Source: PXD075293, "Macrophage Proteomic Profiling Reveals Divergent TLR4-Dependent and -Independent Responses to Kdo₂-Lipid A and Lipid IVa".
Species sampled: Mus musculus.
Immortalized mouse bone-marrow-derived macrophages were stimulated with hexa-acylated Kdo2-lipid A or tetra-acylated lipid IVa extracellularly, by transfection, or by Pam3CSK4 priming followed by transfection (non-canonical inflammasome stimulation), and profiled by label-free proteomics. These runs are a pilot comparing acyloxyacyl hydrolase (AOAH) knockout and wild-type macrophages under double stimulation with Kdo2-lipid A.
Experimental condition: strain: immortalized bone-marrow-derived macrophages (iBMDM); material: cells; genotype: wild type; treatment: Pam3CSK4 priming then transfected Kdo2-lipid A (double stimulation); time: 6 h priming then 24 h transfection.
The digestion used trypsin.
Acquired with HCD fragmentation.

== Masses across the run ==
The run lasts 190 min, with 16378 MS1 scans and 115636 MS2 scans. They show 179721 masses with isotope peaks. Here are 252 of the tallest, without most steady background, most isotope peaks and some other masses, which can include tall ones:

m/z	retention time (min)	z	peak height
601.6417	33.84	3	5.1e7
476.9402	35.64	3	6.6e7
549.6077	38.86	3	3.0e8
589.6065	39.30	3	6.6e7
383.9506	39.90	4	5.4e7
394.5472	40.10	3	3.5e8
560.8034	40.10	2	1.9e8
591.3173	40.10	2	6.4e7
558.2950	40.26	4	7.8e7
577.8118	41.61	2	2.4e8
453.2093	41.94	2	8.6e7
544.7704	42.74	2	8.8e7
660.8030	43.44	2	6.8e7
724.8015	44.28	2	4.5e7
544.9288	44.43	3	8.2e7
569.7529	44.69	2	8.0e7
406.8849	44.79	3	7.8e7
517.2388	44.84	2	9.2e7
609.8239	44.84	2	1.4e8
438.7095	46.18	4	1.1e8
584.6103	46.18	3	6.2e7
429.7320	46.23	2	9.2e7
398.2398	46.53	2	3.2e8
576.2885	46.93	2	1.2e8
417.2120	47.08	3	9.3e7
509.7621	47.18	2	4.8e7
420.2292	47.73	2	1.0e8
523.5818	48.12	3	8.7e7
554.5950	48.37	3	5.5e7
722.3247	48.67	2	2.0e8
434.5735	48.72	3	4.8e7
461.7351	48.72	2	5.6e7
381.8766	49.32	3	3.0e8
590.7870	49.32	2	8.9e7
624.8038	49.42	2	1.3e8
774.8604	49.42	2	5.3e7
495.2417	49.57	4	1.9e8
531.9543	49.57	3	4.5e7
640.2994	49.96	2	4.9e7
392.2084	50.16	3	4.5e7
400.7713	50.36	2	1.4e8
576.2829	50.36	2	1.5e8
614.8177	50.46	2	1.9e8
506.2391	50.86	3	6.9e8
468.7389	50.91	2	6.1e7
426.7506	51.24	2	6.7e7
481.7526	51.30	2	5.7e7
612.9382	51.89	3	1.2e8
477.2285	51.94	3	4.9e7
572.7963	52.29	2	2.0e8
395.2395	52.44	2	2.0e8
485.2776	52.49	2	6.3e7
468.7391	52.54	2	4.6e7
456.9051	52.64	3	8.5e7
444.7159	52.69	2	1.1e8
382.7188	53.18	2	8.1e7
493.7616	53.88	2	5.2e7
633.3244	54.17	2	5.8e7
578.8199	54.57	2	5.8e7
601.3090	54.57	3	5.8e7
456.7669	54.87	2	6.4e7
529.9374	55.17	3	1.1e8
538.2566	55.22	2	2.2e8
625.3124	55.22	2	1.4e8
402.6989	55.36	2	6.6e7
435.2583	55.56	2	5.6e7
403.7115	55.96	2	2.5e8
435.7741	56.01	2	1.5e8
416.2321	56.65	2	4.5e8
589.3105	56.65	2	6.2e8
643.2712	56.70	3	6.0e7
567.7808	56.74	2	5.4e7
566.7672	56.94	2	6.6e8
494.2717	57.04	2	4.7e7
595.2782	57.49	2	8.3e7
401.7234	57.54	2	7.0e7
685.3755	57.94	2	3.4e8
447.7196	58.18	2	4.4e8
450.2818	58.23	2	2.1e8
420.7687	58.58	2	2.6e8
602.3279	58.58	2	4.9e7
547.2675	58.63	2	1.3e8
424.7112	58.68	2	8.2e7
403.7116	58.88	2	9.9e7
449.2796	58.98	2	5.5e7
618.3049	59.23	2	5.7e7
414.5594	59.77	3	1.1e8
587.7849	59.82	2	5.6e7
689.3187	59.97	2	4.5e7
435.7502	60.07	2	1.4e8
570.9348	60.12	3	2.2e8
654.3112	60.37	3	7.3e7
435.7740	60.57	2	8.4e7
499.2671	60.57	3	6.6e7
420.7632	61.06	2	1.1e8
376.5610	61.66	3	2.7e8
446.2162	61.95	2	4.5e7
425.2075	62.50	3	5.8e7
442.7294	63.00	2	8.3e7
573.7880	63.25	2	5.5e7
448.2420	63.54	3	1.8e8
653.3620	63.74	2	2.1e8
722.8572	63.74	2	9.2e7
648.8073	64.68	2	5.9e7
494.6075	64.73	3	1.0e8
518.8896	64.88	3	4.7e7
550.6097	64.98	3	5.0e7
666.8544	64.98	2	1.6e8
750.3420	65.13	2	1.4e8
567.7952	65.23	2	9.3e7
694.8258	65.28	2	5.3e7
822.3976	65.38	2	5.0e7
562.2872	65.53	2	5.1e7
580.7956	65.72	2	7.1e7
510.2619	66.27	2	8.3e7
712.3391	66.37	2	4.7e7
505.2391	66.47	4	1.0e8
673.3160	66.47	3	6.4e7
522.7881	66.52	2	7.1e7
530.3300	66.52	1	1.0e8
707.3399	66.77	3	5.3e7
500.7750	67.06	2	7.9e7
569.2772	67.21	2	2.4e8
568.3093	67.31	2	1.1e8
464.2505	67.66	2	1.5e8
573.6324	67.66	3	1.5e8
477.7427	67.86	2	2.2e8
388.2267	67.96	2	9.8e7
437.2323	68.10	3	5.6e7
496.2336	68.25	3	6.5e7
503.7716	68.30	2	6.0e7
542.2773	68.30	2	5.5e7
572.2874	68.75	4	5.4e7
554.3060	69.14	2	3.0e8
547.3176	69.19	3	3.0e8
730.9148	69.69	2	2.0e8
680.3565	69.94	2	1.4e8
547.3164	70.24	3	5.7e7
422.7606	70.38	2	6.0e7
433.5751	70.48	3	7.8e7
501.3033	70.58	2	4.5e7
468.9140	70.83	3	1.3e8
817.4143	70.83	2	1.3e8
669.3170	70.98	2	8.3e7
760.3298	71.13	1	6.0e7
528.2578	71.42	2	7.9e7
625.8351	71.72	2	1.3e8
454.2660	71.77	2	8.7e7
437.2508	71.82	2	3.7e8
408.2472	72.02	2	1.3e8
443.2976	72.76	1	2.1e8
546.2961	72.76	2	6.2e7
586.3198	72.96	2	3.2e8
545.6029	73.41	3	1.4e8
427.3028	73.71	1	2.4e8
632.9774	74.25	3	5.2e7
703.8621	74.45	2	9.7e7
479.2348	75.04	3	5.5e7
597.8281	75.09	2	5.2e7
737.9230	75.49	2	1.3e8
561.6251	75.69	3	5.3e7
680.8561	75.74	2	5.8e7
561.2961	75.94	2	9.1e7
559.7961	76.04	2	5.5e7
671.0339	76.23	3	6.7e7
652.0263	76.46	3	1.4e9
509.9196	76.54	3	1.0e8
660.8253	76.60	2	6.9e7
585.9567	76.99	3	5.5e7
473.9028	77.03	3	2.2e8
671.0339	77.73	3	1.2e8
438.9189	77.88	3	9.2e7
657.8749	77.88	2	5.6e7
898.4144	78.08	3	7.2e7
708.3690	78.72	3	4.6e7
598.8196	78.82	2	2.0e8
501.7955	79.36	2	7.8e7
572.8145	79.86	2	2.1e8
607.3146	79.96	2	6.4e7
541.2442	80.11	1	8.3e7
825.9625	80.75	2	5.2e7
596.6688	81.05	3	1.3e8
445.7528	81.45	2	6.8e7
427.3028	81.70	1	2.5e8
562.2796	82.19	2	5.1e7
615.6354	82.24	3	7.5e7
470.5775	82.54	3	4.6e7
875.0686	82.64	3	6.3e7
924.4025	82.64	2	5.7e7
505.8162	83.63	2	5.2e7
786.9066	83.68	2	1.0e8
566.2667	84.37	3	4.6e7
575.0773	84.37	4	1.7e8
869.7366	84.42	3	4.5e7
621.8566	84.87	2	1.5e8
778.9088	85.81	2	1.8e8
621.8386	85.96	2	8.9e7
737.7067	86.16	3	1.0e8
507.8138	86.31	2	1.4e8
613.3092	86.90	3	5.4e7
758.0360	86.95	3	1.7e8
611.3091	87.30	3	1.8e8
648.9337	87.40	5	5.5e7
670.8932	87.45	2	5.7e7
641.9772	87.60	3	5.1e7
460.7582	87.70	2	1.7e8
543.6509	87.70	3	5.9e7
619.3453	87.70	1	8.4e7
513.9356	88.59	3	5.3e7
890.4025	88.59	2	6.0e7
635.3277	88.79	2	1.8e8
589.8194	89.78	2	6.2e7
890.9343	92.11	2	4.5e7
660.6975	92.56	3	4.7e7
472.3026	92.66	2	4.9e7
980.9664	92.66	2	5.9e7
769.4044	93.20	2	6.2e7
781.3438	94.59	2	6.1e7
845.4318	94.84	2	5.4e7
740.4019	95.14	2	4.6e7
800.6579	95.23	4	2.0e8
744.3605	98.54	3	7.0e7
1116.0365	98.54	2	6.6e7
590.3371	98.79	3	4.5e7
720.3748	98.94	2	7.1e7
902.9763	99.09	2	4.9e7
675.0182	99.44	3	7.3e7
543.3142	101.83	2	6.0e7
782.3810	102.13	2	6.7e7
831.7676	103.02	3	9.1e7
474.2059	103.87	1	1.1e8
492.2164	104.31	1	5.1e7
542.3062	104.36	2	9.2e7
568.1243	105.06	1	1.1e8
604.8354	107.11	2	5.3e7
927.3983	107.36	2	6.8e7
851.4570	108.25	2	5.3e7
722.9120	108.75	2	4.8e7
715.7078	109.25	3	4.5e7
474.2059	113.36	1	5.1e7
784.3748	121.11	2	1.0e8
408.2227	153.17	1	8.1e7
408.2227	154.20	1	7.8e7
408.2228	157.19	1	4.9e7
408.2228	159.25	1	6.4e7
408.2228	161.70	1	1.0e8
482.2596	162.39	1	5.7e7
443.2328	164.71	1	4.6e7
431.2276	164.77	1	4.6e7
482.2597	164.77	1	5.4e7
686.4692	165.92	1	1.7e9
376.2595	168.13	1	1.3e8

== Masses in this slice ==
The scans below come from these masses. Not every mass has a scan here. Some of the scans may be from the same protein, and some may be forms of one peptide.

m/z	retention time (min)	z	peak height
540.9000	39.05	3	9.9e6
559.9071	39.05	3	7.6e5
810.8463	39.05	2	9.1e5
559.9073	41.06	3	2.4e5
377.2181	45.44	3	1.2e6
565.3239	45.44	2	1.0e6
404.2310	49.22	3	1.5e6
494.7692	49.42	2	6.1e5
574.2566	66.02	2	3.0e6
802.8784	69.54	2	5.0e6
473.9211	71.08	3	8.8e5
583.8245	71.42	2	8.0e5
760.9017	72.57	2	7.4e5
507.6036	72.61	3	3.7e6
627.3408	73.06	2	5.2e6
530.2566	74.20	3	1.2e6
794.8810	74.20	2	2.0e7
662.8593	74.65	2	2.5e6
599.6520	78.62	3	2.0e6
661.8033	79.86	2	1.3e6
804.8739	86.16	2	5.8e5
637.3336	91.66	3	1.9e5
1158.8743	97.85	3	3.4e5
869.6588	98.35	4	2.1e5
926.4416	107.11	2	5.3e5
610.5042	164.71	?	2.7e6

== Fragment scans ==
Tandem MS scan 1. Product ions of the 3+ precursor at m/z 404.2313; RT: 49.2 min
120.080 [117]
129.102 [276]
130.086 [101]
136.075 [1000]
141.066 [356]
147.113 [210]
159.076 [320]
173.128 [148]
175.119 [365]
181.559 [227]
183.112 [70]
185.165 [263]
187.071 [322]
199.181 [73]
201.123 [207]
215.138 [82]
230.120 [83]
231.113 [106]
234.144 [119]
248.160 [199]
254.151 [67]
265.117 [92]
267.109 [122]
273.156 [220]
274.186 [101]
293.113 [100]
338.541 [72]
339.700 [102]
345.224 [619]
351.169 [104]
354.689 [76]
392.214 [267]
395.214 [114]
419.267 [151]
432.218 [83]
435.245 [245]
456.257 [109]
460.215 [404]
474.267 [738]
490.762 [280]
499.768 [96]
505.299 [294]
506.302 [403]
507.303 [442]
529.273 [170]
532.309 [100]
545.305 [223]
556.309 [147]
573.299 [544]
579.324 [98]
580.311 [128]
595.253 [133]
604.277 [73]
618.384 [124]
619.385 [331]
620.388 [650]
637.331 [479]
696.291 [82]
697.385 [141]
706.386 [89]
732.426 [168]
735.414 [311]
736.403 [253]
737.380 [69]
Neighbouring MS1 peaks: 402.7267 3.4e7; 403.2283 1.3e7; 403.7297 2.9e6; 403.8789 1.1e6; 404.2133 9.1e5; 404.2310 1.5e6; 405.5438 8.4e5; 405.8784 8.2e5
Ions assigned: {"y5": 505.30, "y9-H2O^2": 490.76, "y1-H2O": 129.10, "y4": 392.21, "a2": 185.17, "y8^2": 435.25, "y1": 147.11, "y7": 732.43, "y10^2": 556.31, "y6": 618.38, "y2": 234.14, "y1-NH3": 130.09, "y9^2": 499.77, "b6": 706.39}
Candidates:
1) VIEHNLLSASK, confident, 99%
From: COP9 signalosome complex subunit 4 (Cops4, O88544)

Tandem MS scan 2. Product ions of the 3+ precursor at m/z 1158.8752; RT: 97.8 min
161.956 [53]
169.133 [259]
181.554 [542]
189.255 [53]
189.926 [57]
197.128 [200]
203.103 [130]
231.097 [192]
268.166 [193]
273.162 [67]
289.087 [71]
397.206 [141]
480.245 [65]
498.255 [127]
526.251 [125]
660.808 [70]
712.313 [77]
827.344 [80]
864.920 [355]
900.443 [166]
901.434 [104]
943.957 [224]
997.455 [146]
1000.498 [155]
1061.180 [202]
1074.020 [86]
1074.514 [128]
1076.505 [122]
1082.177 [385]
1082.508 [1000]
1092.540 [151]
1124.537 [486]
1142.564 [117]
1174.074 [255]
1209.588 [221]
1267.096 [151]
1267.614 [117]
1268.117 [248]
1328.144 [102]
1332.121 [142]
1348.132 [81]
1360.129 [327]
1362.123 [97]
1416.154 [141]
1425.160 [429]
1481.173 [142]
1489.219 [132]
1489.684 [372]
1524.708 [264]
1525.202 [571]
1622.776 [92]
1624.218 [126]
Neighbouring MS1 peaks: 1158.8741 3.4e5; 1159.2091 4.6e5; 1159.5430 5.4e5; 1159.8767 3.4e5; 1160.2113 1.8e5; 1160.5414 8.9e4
Ions assigned: {"y29^3+i": 1082.51, "y27^2+i": 1525.20, "y19^2": 1124.54, "y29^3": 1082.18, "y14^2": 864.92, "y24^2": 1360.13, "y27^2": 1524.71, "y20^2": 1174.07, "y16^2": 943.96, "y21^2": 1209.59, "internal PVA": 268.17, "b2": 231.10, "y15^2": 900.44, "y17^2": 1000.50, "y19-CH4SO^2": 1092.54, "y22^2": 1267.10, "internal EPVA": 397.21, "y25-NH3^2": 1416.15, "a2": 203.10, "y18^2+i": 1074.51, "b5": 498.26, "internal PVAEE": 526.25, "y24-CH4SO^2": 1328.14, "y29^2": 1622.78, "y18^2": 1074.02, "y7^2": 480.25}
Candidates:
1) TEPVAEEGEDAVTM[Oxidation]LSAPEALTEEEQEELRR, probable, 90%
From: Tumor protein D52 (Tpd52, Q62393)

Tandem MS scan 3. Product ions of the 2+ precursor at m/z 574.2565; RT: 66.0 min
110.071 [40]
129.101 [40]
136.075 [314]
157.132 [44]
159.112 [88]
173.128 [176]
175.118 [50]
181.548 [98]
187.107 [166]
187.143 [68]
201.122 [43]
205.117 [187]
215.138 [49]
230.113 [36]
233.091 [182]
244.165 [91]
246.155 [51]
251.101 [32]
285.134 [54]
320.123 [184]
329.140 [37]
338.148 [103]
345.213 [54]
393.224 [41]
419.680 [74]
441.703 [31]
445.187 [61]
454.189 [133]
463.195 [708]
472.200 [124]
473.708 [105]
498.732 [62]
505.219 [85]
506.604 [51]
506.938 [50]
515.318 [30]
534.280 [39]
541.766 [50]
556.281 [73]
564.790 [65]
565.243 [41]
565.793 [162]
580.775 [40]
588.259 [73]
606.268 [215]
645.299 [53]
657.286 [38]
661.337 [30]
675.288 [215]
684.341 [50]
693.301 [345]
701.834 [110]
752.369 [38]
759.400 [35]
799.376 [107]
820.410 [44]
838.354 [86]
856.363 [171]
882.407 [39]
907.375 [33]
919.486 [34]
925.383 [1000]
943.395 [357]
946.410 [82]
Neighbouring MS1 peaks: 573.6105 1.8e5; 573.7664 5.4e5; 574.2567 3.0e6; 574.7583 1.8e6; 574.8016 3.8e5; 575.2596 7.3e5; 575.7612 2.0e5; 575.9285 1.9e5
Ions assigned: {"b8-H2O": 925.38, "b8-H2O^2": 463.20, "b8": 943.40, "b6": 693.30, "immonium Y": 136.08, "b6-H2O": 675.29, "b5": 606.27, "y2": 205.12, "internal SY-H2O": 233.09, "b7": 856.36, "y2-H2O": 187.11, "b8^2": 472.20, "b6-H2O^2": 338.15, "b7-H2O": 838.35, "b4": 505.22, "b7-H2O^2": 419.68, "b5-H2O": 588.26, "b2": 285.13, "immonium H": 110.07, "internal SY": 251.10}
Candidates:
1) HFGYTSYSVS, confident, 99%
From: Cathepsin B (Ctsb, P10605)

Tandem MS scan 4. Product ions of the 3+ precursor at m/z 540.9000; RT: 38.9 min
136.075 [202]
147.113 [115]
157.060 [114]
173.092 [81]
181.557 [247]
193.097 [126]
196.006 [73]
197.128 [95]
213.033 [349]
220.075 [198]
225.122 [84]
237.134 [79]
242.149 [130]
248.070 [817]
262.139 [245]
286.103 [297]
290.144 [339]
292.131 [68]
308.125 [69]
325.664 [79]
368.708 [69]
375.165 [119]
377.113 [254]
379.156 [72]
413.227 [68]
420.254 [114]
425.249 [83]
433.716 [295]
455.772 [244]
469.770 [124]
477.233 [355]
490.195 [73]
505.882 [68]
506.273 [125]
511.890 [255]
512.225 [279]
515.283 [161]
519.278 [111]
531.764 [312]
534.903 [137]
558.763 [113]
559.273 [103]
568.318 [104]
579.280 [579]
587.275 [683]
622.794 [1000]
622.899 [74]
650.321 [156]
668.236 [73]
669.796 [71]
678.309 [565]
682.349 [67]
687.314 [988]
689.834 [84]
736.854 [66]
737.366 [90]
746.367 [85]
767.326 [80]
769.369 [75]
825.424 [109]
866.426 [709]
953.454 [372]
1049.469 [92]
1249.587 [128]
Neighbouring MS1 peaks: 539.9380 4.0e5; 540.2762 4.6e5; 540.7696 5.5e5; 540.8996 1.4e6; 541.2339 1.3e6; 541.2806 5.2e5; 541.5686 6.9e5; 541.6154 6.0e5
Ions assigned: {"y11^2": 622.79, "y12^2": 687.31, "b2": 248.07, "y7": 866.43, "y10^2": 587.28, "y12-H2O^2": 678.31, "y8": 953.45, "y8^2": 477.23, "y7^2": 433.72, "y13^3+i": 512.23, "y13^3": 511.89, "b3": 377.11, "y2": 262.14, "immonium Y": 136.08, "a2": 220.08, "y1": 147.11, "y9^2": 558.76, "y4": 519.28, "y13^2": 767.33, "y6": 769.37, "b6": 668.24, "internal GYS": 308.13, "internal AGY": 292.13}
Candidates:
1) SC[Carbamidomethyl]EAGYSPSYKEDK, confident, 99%
From: Cathepsin B (Ctsb, P10605)

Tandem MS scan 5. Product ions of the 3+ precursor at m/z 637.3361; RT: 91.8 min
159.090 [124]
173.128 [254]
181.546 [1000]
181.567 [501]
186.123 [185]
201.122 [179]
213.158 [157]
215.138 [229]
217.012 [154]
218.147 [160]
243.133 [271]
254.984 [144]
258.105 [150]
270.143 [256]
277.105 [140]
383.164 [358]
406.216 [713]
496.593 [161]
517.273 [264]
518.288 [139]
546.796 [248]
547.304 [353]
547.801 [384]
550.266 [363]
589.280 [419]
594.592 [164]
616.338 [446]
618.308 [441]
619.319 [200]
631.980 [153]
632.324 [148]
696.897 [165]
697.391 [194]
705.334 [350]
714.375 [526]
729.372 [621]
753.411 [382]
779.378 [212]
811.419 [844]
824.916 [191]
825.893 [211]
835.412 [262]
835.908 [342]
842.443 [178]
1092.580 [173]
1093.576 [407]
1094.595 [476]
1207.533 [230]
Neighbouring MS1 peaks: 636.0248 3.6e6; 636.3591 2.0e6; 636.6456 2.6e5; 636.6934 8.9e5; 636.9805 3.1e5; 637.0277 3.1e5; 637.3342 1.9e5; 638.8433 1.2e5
Ions assigned: -
Candidates: no confident match

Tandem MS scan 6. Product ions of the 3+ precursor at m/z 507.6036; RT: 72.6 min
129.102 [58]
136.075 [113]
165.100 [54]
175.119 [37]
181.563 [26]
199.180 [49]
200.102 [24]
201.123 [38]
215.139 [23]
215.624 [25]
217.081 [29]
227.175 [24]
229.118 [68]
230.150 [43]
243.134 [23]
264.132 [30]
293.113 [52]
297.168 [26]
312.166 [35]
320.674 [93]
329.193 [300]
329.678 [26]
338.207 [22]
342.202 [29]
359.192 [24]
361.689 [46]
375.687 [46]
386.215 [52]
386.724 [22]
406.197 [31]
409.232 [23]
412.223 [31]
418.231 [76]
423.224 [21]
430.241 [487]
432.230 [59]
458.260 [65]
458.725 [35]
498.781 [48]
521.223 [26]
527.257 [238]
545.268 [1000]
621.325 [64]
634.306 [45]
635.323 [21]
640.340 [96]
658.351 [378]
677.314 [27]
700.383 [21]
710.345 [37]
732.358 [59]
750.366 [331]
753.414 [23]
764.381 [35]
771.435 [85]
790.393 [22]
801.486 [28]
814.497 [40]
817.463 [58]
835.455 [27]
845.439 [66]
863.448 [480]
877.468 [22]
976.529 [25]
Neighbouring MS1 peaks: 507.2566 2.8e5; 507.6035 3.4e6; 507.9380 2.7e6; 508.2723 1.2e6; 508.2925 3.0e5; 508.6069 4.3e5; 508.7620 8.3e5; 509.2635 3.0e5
Ions assigned: {"y5": 545.27, "y4": 430.24, "b7": 863.45, "y6": 658.35, "b6": 750.37, "y3": 329.19, "y5-H2O": 527.26, "immonium Y": 136.08, "y6-H2O": 640.34, "y6-H2O^2": 320.67, "y7": 771.44, "internal EV": 229.12, "b7-H2O": 845.44, "b4": 458.26, "b5": 621.33, "b6-H2O": 732.36, "b7^2": 432.23, "y3^2": 165.10, "internal YE": 293.11, "internal LL-CO": 199.18, "b6^2": 375.69, "b2": 230.15, "internal EV-CO": 201.12, "y1": 175.12, "y3-NH3": 312.17, "internal YEL": 406.20, "y5-H2O^2": 264.13, "internal DT": 217.08, "internal LLD": 342.20, "a7": 835.46, "internal EVYE": 521.22, "y6^2": 329.68, "y4^2": 215.62, "b8": 976.53, "internal LL": 227.18, "b3": 359.19, "internal EL-CO": 215.14, "internal EL": 243.13, "b7-H2O^2": 423.22}
Candidates:
1) TKEVYELLDTPGR, confident, 99%
From: Bifunctional phosphoribosylaminoimidazole carboxylase/phosphoribosylaminoimidazole succinocarboxamide synthetase (Paics, Q9DCL9)

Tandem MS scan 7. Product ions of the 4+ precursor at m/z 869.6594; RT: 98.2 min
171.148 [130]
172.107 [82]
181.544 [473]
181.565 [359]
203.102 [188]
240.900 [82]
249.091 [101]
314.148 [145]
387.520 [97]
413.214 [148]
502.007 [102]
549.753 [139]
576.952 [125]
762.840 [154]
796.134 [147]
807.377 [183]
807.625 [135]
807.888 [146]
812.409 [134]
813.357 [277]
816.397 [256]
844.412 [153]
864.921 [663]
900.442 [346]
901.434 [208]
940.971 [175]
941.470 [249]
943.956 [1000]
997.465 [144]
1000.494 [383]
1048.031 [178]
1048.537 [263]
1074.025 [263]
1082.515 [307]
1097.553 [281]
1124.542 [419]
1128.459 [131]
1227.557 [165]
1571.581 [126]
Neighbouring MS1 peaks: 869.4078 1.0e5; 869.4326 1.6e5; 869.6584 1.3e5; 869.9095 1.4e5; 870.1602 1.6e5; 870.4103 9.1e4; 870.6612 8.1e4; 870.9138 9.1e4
Ions assigned: {"y16^2": 943.96, "y14^2": 864.92, "y19^2": 1124.54, "y17^2": 1000.49, "y15^2": 900.44, "b8": 813.36, "y18^2": 1074.03, "y13^2": 816.40, "y7-H2O": 941.47, "a2": 203.10, "b12": 1227.56, "y13-NH3^2": 807.89, "b11": 1128.46, "y14^3": 576.95, "internal TM[Oxidation]": 249.09}
Candidates:
1) TEPVAEEGEDAVTM[Oxidation]LSAPEALTEEEQEELRR at M+1, probable, 90%
From: Tumor protein D52 (Tpd52, Q62393)

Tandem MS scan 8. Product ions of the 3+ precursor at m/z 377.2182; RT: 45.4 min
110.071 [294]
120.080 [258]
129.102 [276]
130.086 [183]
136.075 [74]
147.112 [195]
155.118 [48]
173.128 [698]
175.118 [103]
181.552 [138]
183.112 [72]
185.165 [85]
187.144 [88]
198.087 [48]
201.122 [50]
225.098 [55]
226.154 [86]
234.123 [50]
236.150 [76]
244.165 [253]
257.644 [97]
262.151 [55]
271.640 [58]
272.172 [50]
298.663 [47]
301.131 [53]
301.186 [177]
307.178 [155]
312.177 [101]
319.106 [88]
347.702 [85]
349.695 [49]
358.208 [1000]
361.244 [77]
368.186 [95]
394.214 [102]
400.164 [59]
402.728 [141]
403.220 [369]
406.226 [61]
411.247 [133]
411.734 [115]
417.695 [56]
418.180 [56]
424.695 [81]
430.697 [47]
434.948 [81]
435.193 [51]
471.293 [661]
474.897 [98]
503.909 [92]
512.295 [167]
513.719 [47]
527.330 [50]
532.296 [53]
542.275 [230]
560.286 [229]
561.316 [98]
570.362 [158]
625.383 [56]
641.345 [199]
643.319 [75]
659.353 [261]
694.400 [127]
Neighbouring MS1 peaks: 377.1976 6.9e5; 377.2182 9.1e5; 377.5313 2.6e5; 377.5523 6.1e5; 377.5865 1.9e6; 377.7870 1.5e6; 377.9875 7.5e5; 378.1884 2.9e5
Ions assigned: {"y4": 358.21, "internal TV-CO": 173.13, "y5": 471.29, "y1-H2O": 129.10, "b6": 659.35, "y2": 244.17, "b5-H2O": 542.28, "b5": 560.29, "b6-H2O": 641.35, "y1": 147.11, "y1-NH3": 130.09, "y3": 301.19, "y6": 570.36, "internal C[Carbamidomethyl]GT": 319.11, "y2-H2O": 226.15, "y5^2": 236.15, "internal TV-H2O": 183.11, "b8-H2O^2": 406.23, "b5-H2O^2": 271.64, "internal TV": 201.12}
Candidates:
1) KLC[Carbamidomethyl]GTVLGGPK, confident, 99%
From: Cathepsin B (Ctsb, P10605)

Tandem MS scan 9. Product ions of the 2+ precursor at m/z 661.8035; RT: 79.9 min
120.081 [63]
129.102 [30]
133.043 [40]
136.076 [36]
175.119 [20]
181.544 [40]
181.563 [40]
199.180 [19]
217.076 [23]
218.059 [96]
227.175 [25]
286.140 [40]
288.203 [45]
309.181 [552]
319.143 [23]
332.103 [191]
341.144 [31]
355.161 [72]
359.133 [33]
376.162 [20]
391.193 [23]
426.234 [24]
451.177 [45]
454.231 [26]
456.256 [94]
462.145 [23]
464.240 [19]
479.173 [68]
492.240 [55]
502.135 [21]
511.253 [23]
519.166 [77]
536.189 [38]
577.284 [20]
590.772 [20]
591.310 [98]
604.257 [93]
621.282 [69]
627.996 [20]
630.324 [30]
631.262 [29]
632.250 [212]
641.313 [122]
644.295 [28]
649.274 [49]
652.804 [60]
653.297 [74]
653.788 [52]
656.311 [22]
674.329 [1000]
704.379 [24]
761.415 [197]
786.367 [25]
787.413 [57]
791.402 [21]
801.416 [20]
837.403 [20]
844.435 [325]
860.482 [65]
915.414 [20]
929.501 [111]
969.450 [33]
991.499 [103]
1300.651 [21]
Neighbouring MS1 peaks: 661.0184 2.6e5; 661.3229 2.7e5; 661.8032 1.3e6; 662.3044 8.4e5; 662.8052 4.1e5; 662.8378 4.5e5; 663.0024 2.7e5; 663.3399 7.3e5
Ions assigned: {"y5": 674.33, "y7": 844.44, "b6-NH3": 632.25, "b3": 332.10, "y8": 991.50, "b2": 218.06, "b5-NH3": 519.17, "a6": 621.28, "b4": 479.17, "immonium F": 120.08, "y6": 787.41, "b6": 649.27, "a4": 451.18, "y2": 288.20, "a1": 133.04, "b5": 536.19, "b6-H2O": 631.26, "b4-NH3": 462.15, "y1": 175.12, "internal GNFG": 376.16}
Candidates:
1) C[Carbamidomethyl]GNFGIPC[Carbamidomethyl]ELR, confident, 99%
From: Bifunctional phosphoribosylaminoimidazole carboxylase/phosphoribosylaminoimidazole succinocarboxamide synthetase (Paics, Q9DCL9)

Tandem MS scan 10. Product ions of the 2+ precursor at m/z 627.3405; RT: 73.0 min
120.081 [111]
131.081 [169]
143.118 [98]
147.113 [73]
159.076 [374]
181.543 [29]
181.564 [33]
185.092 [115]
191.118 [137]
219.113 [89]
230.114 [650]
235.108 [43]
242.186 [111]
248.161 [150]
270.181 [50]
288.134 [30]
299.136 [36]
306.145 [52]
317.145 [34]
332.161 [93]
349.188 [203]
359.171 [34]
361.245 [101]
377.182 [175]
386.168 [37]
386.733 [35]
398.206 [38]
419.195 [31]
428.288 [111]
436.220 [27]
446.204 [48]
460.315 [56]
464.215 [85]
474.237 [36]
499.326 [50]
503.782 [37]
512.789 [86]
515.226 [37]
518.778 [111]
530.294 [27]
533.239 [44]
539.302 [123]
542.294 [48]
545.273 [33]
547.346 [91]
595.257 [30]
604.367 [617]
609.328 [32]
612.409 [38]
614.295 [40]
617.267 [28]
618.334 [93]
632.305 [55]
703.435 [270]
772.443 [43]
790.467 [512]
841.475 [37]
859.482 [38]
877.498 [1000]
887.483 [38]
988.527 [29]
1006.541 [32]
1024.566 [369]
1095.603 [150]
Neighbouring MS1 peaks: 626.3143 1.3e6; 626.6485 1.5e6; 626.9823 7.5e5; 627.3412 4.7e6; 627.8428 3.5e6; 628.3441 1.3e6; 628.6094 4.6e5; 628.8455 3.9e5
Ions assigned: {"y9": 877.50, "b3": 230.11, "y6": 604.37, "y8": 790.47, "b2": 159.08, "y10": 1024.57, "y7": 703.44, "a4": 349.19, "b4": 377.18, "a2": 131.08, "y11": 1095.60, "y2": 248.16, "internal AF-CO": 191.12, "y11-H2O^2": 539.30, "immonium F": 120.08, "y3": 361.25, "precursor-H2O^2": 618.33, "y5": 547.35, "internal AF": 219.11, "y10^2": 512.79, "b5": 464.22, "y1": 147.11, "y4": 460.32, "b7-H2O": 632.31, "internal AFS": 306.15, "b5-H2O": 446.20, "b6-H2O": 533.24, "internal FS": 235.11, "y9-H2O": 859.48, "y10-H2O^2": 503.78, "y8-H2O^2": 386.73, "b4-H2O": 359.17, "internal AFS-H2O": 288.13, "a5": 436.22}
Candidates:
1) SAAFSSVGSVITK, confident, 99%
From: Tumor protein D52 (Tpd52, Q62393)

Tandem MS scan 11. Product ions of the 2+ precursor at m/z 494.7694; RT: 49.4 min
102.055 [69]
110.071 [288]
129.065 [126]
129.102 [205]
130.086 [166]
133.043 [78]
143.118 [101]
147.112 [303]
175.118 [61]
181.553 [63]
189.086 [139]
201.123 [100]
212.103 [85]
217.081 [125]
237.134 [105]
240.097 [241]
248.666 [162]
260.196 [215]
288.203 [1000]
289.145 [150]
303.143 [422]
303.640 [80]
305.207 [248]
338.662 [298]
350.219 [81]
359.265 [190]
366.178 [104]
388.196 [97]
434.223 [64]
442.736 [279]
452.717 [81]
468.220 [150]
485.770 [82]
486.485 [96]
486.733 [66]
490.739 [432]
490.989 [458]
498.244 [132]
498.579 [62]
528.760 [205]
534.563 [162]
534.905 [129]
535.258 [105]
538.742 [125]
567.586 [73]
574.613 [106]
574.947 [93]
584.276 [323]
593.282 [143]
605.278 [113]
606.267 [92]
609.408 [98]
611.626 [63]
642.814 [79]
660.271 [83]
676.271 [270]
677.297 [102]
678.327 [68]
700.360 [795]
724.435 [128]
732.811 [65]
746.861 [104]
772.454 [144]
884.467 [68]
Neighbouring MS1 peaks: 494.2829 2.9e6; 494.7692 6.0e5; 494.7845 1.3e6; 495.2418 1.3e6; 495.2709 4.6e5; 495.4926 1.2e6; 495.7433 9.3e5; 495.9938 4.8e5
Ions assigned: -
Candidates: unidentified

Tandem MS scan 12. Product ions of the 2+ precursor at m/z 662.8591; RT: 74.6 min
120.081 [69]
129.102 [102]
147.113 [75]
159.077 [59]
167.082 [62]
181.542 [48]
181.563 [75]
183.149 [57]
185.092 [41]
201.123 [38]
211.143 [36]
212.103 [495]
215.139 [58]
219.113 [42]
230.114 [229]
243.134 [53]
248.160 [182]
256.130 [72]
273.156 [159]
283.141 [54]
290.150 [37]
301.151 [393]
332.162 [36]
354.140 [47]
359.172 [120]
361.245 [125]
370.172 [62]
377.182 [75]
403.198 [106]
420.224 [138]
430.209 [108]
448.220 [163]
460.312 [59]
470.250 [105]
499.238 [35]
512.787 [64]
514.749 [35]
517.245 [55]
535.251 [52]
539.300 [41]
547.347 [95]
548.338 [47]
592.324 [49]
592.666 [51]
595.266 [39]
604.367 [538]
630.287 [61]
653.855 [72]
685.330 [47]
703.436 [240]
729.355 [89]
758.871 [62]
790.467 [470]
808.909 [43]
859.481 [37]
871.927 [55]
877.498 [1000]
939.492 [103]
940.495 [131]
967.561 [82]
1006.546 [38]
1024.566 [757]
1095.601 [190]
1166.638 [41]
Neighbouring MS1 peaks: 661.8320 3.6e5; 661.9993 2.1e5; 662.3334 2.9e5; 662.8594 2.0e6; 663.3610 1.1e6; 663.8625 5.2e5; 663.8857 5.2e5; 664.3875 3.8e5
Compared with scan 10, this peptide measures about 71.04 Da heavier. The peaks in common include that scan's y5, y6, y7, y8, y9, y10, y10^2 and y11. Shifted by that mass: that scan's b2 to 230.11 (b3 here), b3 to 301.15 (b4 here), b4 to 448.22 (b5 here), b5 to 535.25 (b6 here).
Ions assigned: {"y9": 877.50, "y10": 1024.57, "y6": 604.37, "b3-H2O": 212.10, "y8": 790.47, "b4": 301.15, "y7": 703.44, "b3": 230.11, "y11": 1095.60, "y2": 248.16, "b5": 448.22, "a4": 273.16, "a5": 420.22, "y3": 361.25, "b5-H2O": 430.21, "y1-H2O": 129.10, "y5": 547.35, "y1": 147.11, "internal SAAF": 377.18, "precursor-H2O^2": 653.86, "immonium F": 120.08, "y10^2": 512.79, "y4": 460.31, "b2": 159.08, "internal IT": 215.14, "b6-H2O": 517.25, "b4-H2O": 283.14, "b6": 535.25, "internal AF": 219.11, "y12": 1166.64, "y11-H2O^2": 539.30, "internal AAF": 290.15, "y9-H2O": 859.48}
Candidates:
1) ASAAFSSVGSVITK, confident, 99%
From: Tumor protein D52 (Tpd52, Q62393)

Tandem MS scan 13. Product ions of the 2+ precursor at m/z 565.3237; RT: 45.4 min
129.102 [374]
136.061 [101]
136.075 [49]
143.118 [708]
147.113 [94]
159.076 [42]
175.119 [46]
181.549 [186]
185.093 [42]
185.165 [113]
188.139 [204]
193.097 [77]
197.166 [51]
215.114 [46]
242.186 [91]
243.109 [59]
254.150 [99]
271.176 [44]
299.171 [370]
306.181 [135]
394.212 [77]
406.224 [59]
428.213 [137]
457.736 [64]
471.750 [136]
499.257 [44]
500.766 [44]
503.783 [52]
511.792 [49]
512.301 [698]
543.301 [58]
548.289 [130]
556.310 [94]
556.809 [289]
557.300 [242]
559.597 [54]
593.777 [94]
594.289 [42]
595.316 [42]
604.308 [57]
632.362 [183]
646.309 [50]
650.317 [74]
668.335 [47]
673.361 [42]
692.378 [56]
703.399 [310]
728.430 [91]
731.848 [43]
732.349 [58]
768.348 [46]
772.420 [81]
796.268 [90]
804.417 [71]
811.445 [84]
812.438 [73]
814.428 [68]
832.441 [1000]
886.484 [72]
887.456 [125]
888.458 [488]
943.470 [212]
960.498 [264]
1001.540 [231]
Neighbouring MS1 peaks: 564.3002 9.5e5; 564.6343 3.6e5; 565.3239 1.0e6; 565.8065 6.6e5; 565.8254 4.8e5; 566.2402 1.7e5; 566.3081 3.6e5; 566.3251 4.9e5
Ions assigned: {"y9": 888.46, "y1-H2O": 129.10, "precursor-NH3^2": 556.81, "y10": 1001.54, "y1": 147.11, "y8": 728.43, "b2": 242.19, "b8-H2O": 811.45, "b8-NH3": 812.44, "b9": 886.48, "b8-H2O^2": 406.22}
Candidates:
1) KLC[Carbamidomethyl]GTVLGGPK, confident, 99%
From: Cathepsin B (Ctsb, P10605)

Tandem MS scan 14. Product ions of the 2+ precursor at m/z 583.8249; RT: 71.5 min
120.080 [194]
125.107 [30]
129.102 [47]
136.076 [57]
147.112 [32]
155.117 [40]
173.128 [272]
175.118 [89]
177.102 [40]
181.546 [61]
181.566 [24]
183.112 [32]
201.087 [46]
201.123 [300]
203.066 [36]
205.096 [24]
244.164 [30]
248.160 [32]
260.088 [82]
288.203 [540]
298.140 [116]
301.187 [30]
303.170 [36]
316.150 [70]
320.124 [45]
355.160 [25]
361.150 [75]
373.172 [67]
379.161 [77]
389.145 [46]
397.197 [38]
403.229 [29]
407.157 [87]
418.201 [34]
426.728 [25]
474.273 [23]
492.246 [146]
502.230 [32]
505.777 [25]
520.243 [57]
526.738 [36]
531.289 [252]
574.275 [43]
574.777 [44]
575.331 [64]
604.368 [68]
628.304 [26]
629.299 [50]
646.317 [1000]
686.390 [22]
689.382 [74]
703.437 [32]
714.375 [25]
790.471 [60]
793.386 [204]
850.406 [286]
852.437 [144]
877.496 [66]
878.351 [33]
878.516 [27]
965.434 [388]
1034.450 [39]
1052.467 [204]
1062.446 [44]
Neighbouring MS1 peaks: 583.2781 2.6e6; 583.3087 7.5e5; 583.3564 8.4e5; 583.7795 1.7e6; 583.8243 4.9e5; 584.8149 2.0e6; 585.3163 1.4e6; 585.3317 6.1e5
Against scan 10, this peptide measures about 87.03 Da lighter. Recurring here: that scan's y1, y2, y6, y7, y8 and y9.
Ions assigned: {"immonium F": 120.08, "y6": 604.37, "y9": 877.50, "y8": 790.47, "y1-H2O": 129.10, "y7": 703.44, "y2": 248.16, "y1": 147.11}
Candidates:
1) AAFSSVGSVITK, probable, 85%
From: Tumor protein D52 (Tpd52, Q62393)

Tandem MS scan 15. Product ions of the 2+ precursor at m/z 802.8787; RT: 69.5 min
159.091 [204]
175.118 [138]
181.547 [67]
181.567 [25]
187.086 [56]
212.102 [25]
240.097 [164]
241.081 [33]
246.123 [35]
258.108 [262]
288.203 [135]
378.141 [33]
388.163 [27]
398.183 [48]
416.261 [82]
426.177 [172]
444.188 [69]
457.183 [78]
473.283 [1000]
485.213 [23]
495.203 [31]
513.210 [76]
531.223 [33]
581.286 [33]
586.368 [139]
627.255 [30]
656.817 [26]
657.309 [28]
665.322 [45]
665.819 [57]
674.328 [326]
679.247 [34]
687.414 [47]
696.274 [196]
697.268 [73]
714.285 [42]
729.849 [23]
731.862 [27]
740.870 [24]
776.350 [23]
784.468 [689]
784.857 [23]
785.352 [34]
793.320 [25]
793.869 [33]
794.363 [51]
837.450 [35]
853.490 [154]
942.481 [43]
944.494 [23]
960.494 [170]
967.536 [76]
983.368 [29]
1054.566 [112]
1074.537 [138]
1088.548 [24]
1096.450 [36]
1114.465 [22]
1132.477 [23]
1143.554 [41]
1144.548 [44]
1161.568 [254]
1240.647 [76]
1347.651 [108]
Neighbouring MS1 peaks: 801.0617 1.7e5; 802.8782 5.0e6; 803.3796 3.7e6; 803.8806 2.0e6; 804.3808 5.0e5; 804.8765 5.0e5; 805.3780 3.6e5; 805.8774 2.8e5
Ions assigned: {"y4": 473.28, "y11^2": 674.33, "b2": 258.11, "y10": 1161.57, "immonium W": 159.09, "b3-H2O": 426.18, "y8": 960.49, "b2-H2O": 240.10, "y5": 586.37, "y1": 175.12, "y9": 1074.54, "y2": 288.20, "y11": 1347.65, "y3": 416.26, "b4-H2O": 513.21, "b3": 444.19, "y11-NH3^2": 665.82, "precursor-NH3^2": 794.36, "y6": 687.41, "y11-H2O^2": 665.32, "y10-NH3": 1144.55, "y8-H2O": 942.48, "y10-H2O": 1143.55, "precursor-H2O^2": 793.87, "b4": 531.22, "y10^2": 581.29, "b2-NH3": 241.08, "b5-H2O": 627.26, "internal WSN": 388.16, "y12-NH3^2": 729.85, "b9": 1132.48, "b9-H2O": 1114.47}
Candidates:
1) EQWSNC[Carbamidomethyl]P[Oxidation]TIGQIR, likely, 70%
From: Cathepsin B (Ctsb, P10605), if the peptide is right

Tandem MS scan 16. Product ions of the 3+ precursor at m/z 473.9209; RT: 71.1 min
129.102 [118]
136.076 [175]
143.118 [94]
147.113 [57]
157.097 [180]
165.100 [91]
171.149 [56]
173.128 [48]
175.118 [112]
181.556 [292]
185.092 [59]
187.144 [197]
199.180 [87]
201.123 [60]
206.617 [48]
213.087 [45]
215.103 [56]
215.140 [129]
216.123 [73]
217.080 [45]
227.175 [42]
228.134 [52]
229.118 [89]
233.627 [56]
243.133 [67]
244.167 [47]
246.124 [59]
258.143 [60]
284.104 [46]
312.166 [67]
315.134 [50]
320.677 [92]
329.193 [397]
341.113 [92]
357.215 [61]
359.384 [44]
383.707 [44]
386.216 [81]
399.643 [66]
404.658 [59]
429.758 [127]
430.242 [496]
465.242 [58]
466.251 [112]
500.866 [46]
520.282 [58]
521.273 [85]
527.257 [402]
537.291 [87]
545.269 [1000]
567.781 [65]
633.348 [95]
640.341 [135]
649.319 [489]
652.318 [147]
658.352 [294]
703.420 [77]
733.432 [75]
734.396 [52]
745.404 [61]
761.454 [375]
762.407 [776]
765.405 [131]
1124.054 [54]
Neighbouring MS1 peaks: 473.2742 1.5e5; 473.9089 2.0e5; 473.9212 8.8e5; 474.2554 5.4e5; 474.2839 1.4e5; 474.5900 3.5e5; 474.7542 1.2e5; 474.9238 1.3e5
Relative to scan 6, the neutral mass is about 101.05 Da lighter. The peaks in common include that scan's y1, y3, y3^2, y4, y5 and y6. Moved by the same mass: that scan's b3 to 258.14 (b2 here), b4 to 357.22 (b3 here), b5 to 520.28 (b4 here), b6 to 649.32 (b5 here), b7 to 762.41 (b6 here).
Ions assigned: {"y5": 545.27, "b6": 762.41, "y4": 430.24, "b5": 649.32, "y5-H2O": 527.26, "y3": 329.19, "y6": 658.35, "immonium Y": 136.08, "y6-H2O": 640.34, "internal EL-CO": 215.14, "y1": 175.12, "y6-H2O^2": 320.68, "y3^2": 165.10, "internal EV": 229.12, "internal LL-CO": 199.18, "y7^2": 386.22, "y3-NH3": 312.17, "internal EL": 243.13, "b3": 357.22, "internal EV-CO": 201.12, "b2": 258.14, "b4": 520.28, "y4-H2O^2": 206.62, "internal DT": 217.08, "internal LL": 227.18}
Candidates:
1) KEVYELLDTPGR, confident, 99%
From: Bifunctional phosphoribosylaminoimidazole carboxylase/phosphoribosylaminoimidazole succinocarboxamide synthetase (Paics, Q9DCL9)

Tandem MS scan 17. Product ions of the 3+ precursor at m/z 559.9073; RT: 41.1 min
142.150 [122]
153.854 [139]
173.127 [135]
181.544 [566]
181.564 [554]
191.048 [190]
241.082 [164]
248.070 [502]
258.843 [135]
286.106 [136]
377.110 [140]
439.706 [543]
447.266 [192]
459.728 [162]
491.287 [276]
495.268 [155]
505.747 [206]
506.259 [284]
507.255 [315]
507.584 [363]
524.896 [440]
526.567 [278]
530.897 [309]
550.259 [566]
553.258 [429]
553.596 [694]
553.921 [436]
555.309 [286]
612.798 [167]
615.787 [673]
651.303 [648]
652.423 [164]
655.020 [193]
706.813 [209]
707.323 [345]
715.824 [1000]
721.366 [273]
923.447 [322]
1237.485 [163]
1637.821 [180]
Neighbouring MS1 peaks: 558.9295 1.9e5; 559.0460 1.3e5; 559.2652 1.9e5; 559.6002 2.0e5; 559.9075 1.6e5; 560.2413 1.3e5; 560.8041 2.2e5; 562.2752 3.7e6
Ions assigned: {"y12^2": 715.82, "y10^2": 615.79, "y11^2": 651.30, "b2": 248.07, "y7": 923.45, "y13^3": 530.90, "y12-H2O^2": 706.81, "y8^2": 505.75, "b3": 377.11}
Candidates:
1) SC[Carbamidomethyl]EAGYSPSYKEDK[Carbamidomethyl], unlikely, 15%
2) SC[Carbamidomethyl]EAGYSPSYK[Carbamidomethyl]EDK, unlikely, 10%
3) SC[Carbamidomethyl]EAGYSPSYKE[Carbamidomethyl]DK, unlikely, 5%
4) SC[Carbamidomethyl]EAGYSPSYKED[Carbamidomethyl]K, unlikely, 5%
The site of the modification is ambiguous.
From: Cathepsin B (Ctsb, P10605), if the peptide is right

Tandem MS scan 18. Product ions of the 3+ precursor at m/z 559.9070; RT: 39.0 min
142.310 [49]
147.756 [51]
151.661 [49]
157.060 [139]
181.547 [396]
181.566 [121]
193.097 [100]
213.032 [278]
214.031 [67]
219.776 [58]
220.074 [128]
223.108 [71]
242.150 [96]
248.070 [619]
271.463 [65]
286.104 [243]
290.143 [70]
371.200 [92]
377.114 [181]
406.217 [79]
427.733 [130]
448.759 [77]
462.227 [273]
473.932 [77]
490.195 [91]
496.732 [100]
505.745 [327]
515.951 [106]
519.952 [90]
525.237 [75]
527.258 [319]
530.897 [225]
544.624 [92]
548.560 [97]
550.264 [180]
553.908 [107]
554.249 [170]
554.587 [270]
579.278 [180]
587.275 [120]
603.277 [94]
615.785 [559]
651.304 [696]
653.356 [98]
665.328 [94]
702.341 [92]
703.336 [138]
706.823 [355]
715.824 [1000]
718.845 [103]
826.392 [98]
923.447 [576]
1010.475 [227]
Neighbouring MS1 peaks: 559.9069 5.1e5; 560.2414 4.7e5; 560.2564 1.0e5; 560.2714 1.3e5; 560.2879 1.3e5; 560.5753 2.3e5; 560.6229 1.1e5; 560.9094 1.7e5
Ions assigned: {"y12^2": 715.82, "y11^2": 651.30, "b2": 248.07, "y7": 923.45, "y10^2": 615.79, "y12-H2O^2": 706.82, "y8^2": 505.75, "y7^2": 462.23, "y8": 1010.48, "y13^3": 530.90, "b3": 377.11, "a2": 220.07, "y9^2": 587.28, "precursor-H2O^3": 553.91, "y8-H2O^2": 496.73, "y6": 826.39}
Candidates:
1) SC[Carbamidomethyl]EAGYSPSYK[Carbamidomethyl]EDK, unlikely, 30%
2) SC[Carbamidomethyl]EAGYSPSYKEDK[Carbamidomethyl], unlikely, 20%
3) SC[Carbamidomethyl]EAGYSPSYKE[Carbamidomethyl]DK, unlikely, 15%
4) SC[Carbamidomethyl]EAGYSPSYKED[Carbamidomethyl]K, unlikely, 10%
The site of the modification is ambiguous.
From: Cathepsin B (Ctsb, P10605), if the peptide is right

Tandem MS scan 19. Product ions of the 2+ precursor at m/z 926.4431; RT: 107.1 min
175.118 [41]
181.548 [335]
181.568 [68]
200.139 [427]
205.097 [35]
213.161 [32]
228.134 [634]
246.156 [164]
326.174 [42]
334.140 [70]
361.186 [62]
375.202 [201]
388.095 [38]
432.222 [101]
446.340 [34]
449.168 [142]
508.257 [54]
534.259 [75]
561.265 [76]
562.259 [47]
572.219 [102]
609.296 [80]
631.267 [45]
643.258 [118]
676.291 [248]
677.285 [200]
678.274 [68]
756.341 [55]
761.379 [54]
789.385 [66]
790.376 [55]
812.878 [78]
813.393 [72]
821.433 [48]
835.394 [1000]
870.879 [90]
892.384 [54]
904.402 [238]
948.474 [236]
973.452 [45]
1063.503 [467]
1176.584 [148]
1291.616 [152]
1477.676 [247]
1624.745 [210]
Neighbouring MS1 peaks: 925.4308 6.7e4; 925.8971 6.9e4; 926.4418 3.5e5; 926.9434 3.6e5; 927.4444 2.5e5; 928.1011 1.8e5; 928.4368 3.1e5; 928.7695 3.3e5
Ions assigned: {"y7": 835.39, "b2": 228.13, "y9": 1063.50, "a2": 200.14, "b6": 676.29, "y13": 1477.68, "b8": 904.40, "y8": 948.47, "y14": 1624.75, "b3": 375.20, "y2": 246.16, "y11": 1291.62, "y10": 1176.58, "internal FGED": 449.17, "b4": 432.22, "y5": 609.30, "y14^2": 812.88, "b5": 561.27, "internal FGE": 334.14, "b7": 789.39, "y3": 361.19, "y4": 508.26, "a7": 761.38, "y1": 175.12, "internal FG": 205.10}
Candidates:
1) [Carbamidomethyl]-VAFGEDIDLPETFDAR, likely, 70%
From: Cathepsin B (Ctsb, P10605), if the peptide is right

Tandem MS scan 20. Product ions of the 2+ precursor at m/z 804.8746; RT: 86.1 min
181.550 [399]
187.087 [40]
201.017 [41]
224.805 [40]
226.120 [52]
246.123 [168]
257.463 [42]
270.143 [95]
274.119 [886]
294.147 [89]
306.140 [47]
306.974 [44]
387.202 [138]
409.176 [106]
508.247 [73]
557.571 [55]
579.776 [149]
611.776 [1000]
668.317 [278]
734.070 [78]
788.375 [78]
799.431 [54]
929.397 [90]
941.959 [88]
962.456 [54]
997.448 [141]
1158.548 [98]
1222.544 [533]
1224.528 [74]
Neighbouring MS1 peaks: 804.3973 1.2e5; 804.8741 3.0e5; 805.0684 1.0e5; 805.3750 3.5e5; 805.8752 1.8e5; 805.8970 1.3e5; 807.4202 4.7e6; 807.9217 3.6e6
Ions assigned: {"y10^2": 611.78, "b2": 274.12, "y10": 1222.54, "y11^2": 668.32, "a2": 246.12, "y10-CH4SO^2": 579.78, "b3": 387.20, "y3": 409.18, "y10-CH4SO": 1158.55, "y2": 294.15, "y4": 508.25, "internal PQ": 226.12}
Candidates:
1) SWLPQDC[Carbamidomethyl]TLVDM[Oxidation]K, confident, 99%
From: Bifunctional phosphoribosylaminoimidazole carboxylase/phosphoribosylaminoimidazole succinocarboxamide synthetase (Paics, Q9DCL9)

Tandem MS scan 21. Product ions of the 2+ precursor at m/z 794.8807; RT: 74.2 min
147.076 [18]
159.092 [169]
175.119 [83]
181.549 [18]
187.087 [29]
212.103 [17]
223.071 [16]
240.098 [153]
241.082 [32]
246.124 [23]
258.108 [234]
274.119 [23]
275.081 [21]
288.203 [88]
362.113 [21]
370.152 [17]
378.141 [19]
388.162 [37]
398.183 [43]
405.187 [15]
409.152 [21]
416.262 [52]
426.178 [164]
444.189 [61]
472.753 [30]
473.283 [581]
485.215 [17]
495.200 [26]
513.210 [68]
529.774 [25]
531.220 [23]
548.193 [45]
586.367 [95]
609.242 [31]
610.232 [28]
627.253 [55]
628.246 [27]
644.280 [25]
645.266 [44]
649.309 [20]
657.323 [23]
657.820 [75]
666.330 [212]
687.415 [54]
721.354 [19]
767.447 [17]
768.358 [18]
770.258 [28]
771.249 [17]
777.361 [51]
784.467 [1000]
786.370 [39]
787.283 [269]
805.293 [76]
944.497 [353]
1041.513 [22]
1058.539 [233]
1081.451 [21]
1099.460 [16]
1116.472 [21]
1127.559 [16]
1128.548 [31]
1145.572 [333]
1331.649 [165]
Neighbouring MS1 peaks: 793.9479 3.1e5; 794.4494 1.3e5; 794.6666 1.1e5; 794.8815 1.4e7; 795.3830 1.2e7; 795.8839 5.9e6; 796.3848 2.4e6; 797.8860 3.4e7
Ions assigned: {"y7": 784.47, "y4": 473.28, "y8": 944.50, "y10": 1145.57, "b6-H2O": 787.28, "b2": 258.11, "y9": 1058.54, "y11^2": 666.33, "immonium W": 159.09, "y11": 1331.65, "b3-H2O": 426.18, "b2-H2O": 240.10, "y5": 586.37, "y2": 288.20, "y1": 175.12, "b6": 805.29, "y11-NH3^2": 657.82, "b4-H2O": 513.21, "b3": 444.19, "b5-H2O": 627.25, "y6": 687.42, "y3": 416.26, "internal WSNC[Carbamidomethyl]": 548.19, "b5": 645.27, "precursor-NH3^2": 786.37, "internal WSN": 388.16, "b2-NH3": 241.08, "y10-NH3": 1128.55, "y8^2": 472.75, "y9^2": 529.77, "b4": 531.22, "internal WS-CO": 246.12, "internal WS": 274.12, "y11-H2O^2": 657.32, "y9-NH3": 1041.51, "internal NC[Carbamidomethyl]": 275.08, "internal SNC[Carbamidomethyl]": 362.11, "b9": 1116.47, "y12-H2O^2": 721.35, "internal WSN-H2O": 370.15, "y7-NH3": 767.45, "y10-H2O": 1127.56, "b9-NH3": 1099.46}
Candidates:
1) EQWSNC[Carbamidomethyl]PTIGQIR, confident, 99%
From: Cathepsin B (Ctsb, P10605)

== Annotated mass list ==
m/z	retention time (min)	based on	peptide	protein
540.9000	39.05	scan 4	SC[Carbamidomethyl]EAGYSPSYKEDK	Ctsb
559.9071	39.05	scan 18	SC[Carbamidomethyl]EAGYSPSYK[Carbamidomethyl]EDK (only a guess)	Ctsb, if the peptide is right
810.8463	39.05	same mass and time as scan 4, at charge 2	SC[Carbamidomethyl]EAGYSPSYKEDK	Ctsb
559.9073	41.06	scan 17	SC[Carbamidomethyl]EAGYSPSYKEDK[Carbamidomethyl] (only a guess)	Ctsb, if the peptide is right
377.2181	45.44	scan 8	KLC[Carbamidomethyl]GTVLGGPK	Ctsb
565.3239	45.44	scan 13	KLC[Carbamidomethyl]GTVLGGPK	Ctsb
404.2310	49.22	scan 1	VIEHNLLSASK	Cops4
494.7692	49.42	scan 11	unlabelled	-
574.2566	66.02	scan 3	HFGYTSYSVS	Ctsb
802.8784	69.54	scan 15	EQWSNC[Carbamidomethyl]P[Oxidation]TIGQIR (uncertain)	Ctsb, if the peptide is right
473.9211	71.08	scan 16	KEVYELLDTPGR	Paics
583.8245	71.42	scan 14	AAFSSVGSVITK	Tpd52
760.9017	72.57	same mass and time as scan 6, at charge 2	TKEVYELLDTPGR	Paics
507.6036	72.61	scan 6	TKEVYELLDTPGR	Paics
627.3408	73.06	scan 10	SAAFSSVGSVITK	Tpd52
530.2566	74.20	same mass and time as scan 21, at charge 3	EQWSNC[Carbamidomethyl]PTIGQIR	Ctsb
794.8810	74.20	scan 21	EQWSNC[Carbamidomethyl]PTIGQIR	Ctsb
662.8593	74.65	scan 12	ASAAFSSVGSVITK	Tpd52
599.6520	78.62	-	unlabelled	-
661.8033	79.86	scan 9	C[Carbamidomethyl]GNFGIPC[Carbamidomethyl]ELR	Paics
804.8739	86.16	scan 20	SWLPQDC[Carbamidomethyl]TLVDM[Oxidation]K	Paics
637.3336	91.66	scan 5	unlabelled	-
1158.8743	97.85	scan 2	TEPVAEEGEDAVTM[Oxidation]LSAPEALTEEEQEELRR	Tpd52
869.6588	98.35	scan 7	TEPVAEEGEDAVTM[Oxidation]LSAPEALTEEEQEELRR at M+1	Tpd52
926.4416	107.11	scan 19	[Carbamidomethyl]-VAFGEDIDLPETFDAR (uncertain)	Ctsb, if the peptide is right
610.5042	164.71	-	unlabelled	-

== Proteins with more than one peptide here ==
- Scans 2, 7, 10, 12 and 14: 4 peptides of Tumor protein D52 (Tpd52, Q62393). These scans cover residues 50-80 and 149-162 of its 224 residues.
- Scans 3, 4, 8, 13 and 21: 4 peptides of Cathepsin B (Ctsb, P10605). These scans cover residues 57-67, 88-100 and 210-233 of its 339 residues. Scans 15, 17, 18 and 19 may belong here too.
- Scans 6, 9, 16 and 20: 4 peptides of Bifunctional phosphoribosylaminoimidazole carboxylase/phosphoribosylaminoimidazole succinocarboxamide synthetase (Paics, Q9DCL9). These scans cover residues 18-30, 179-191 and 288-298 of its 425 residues.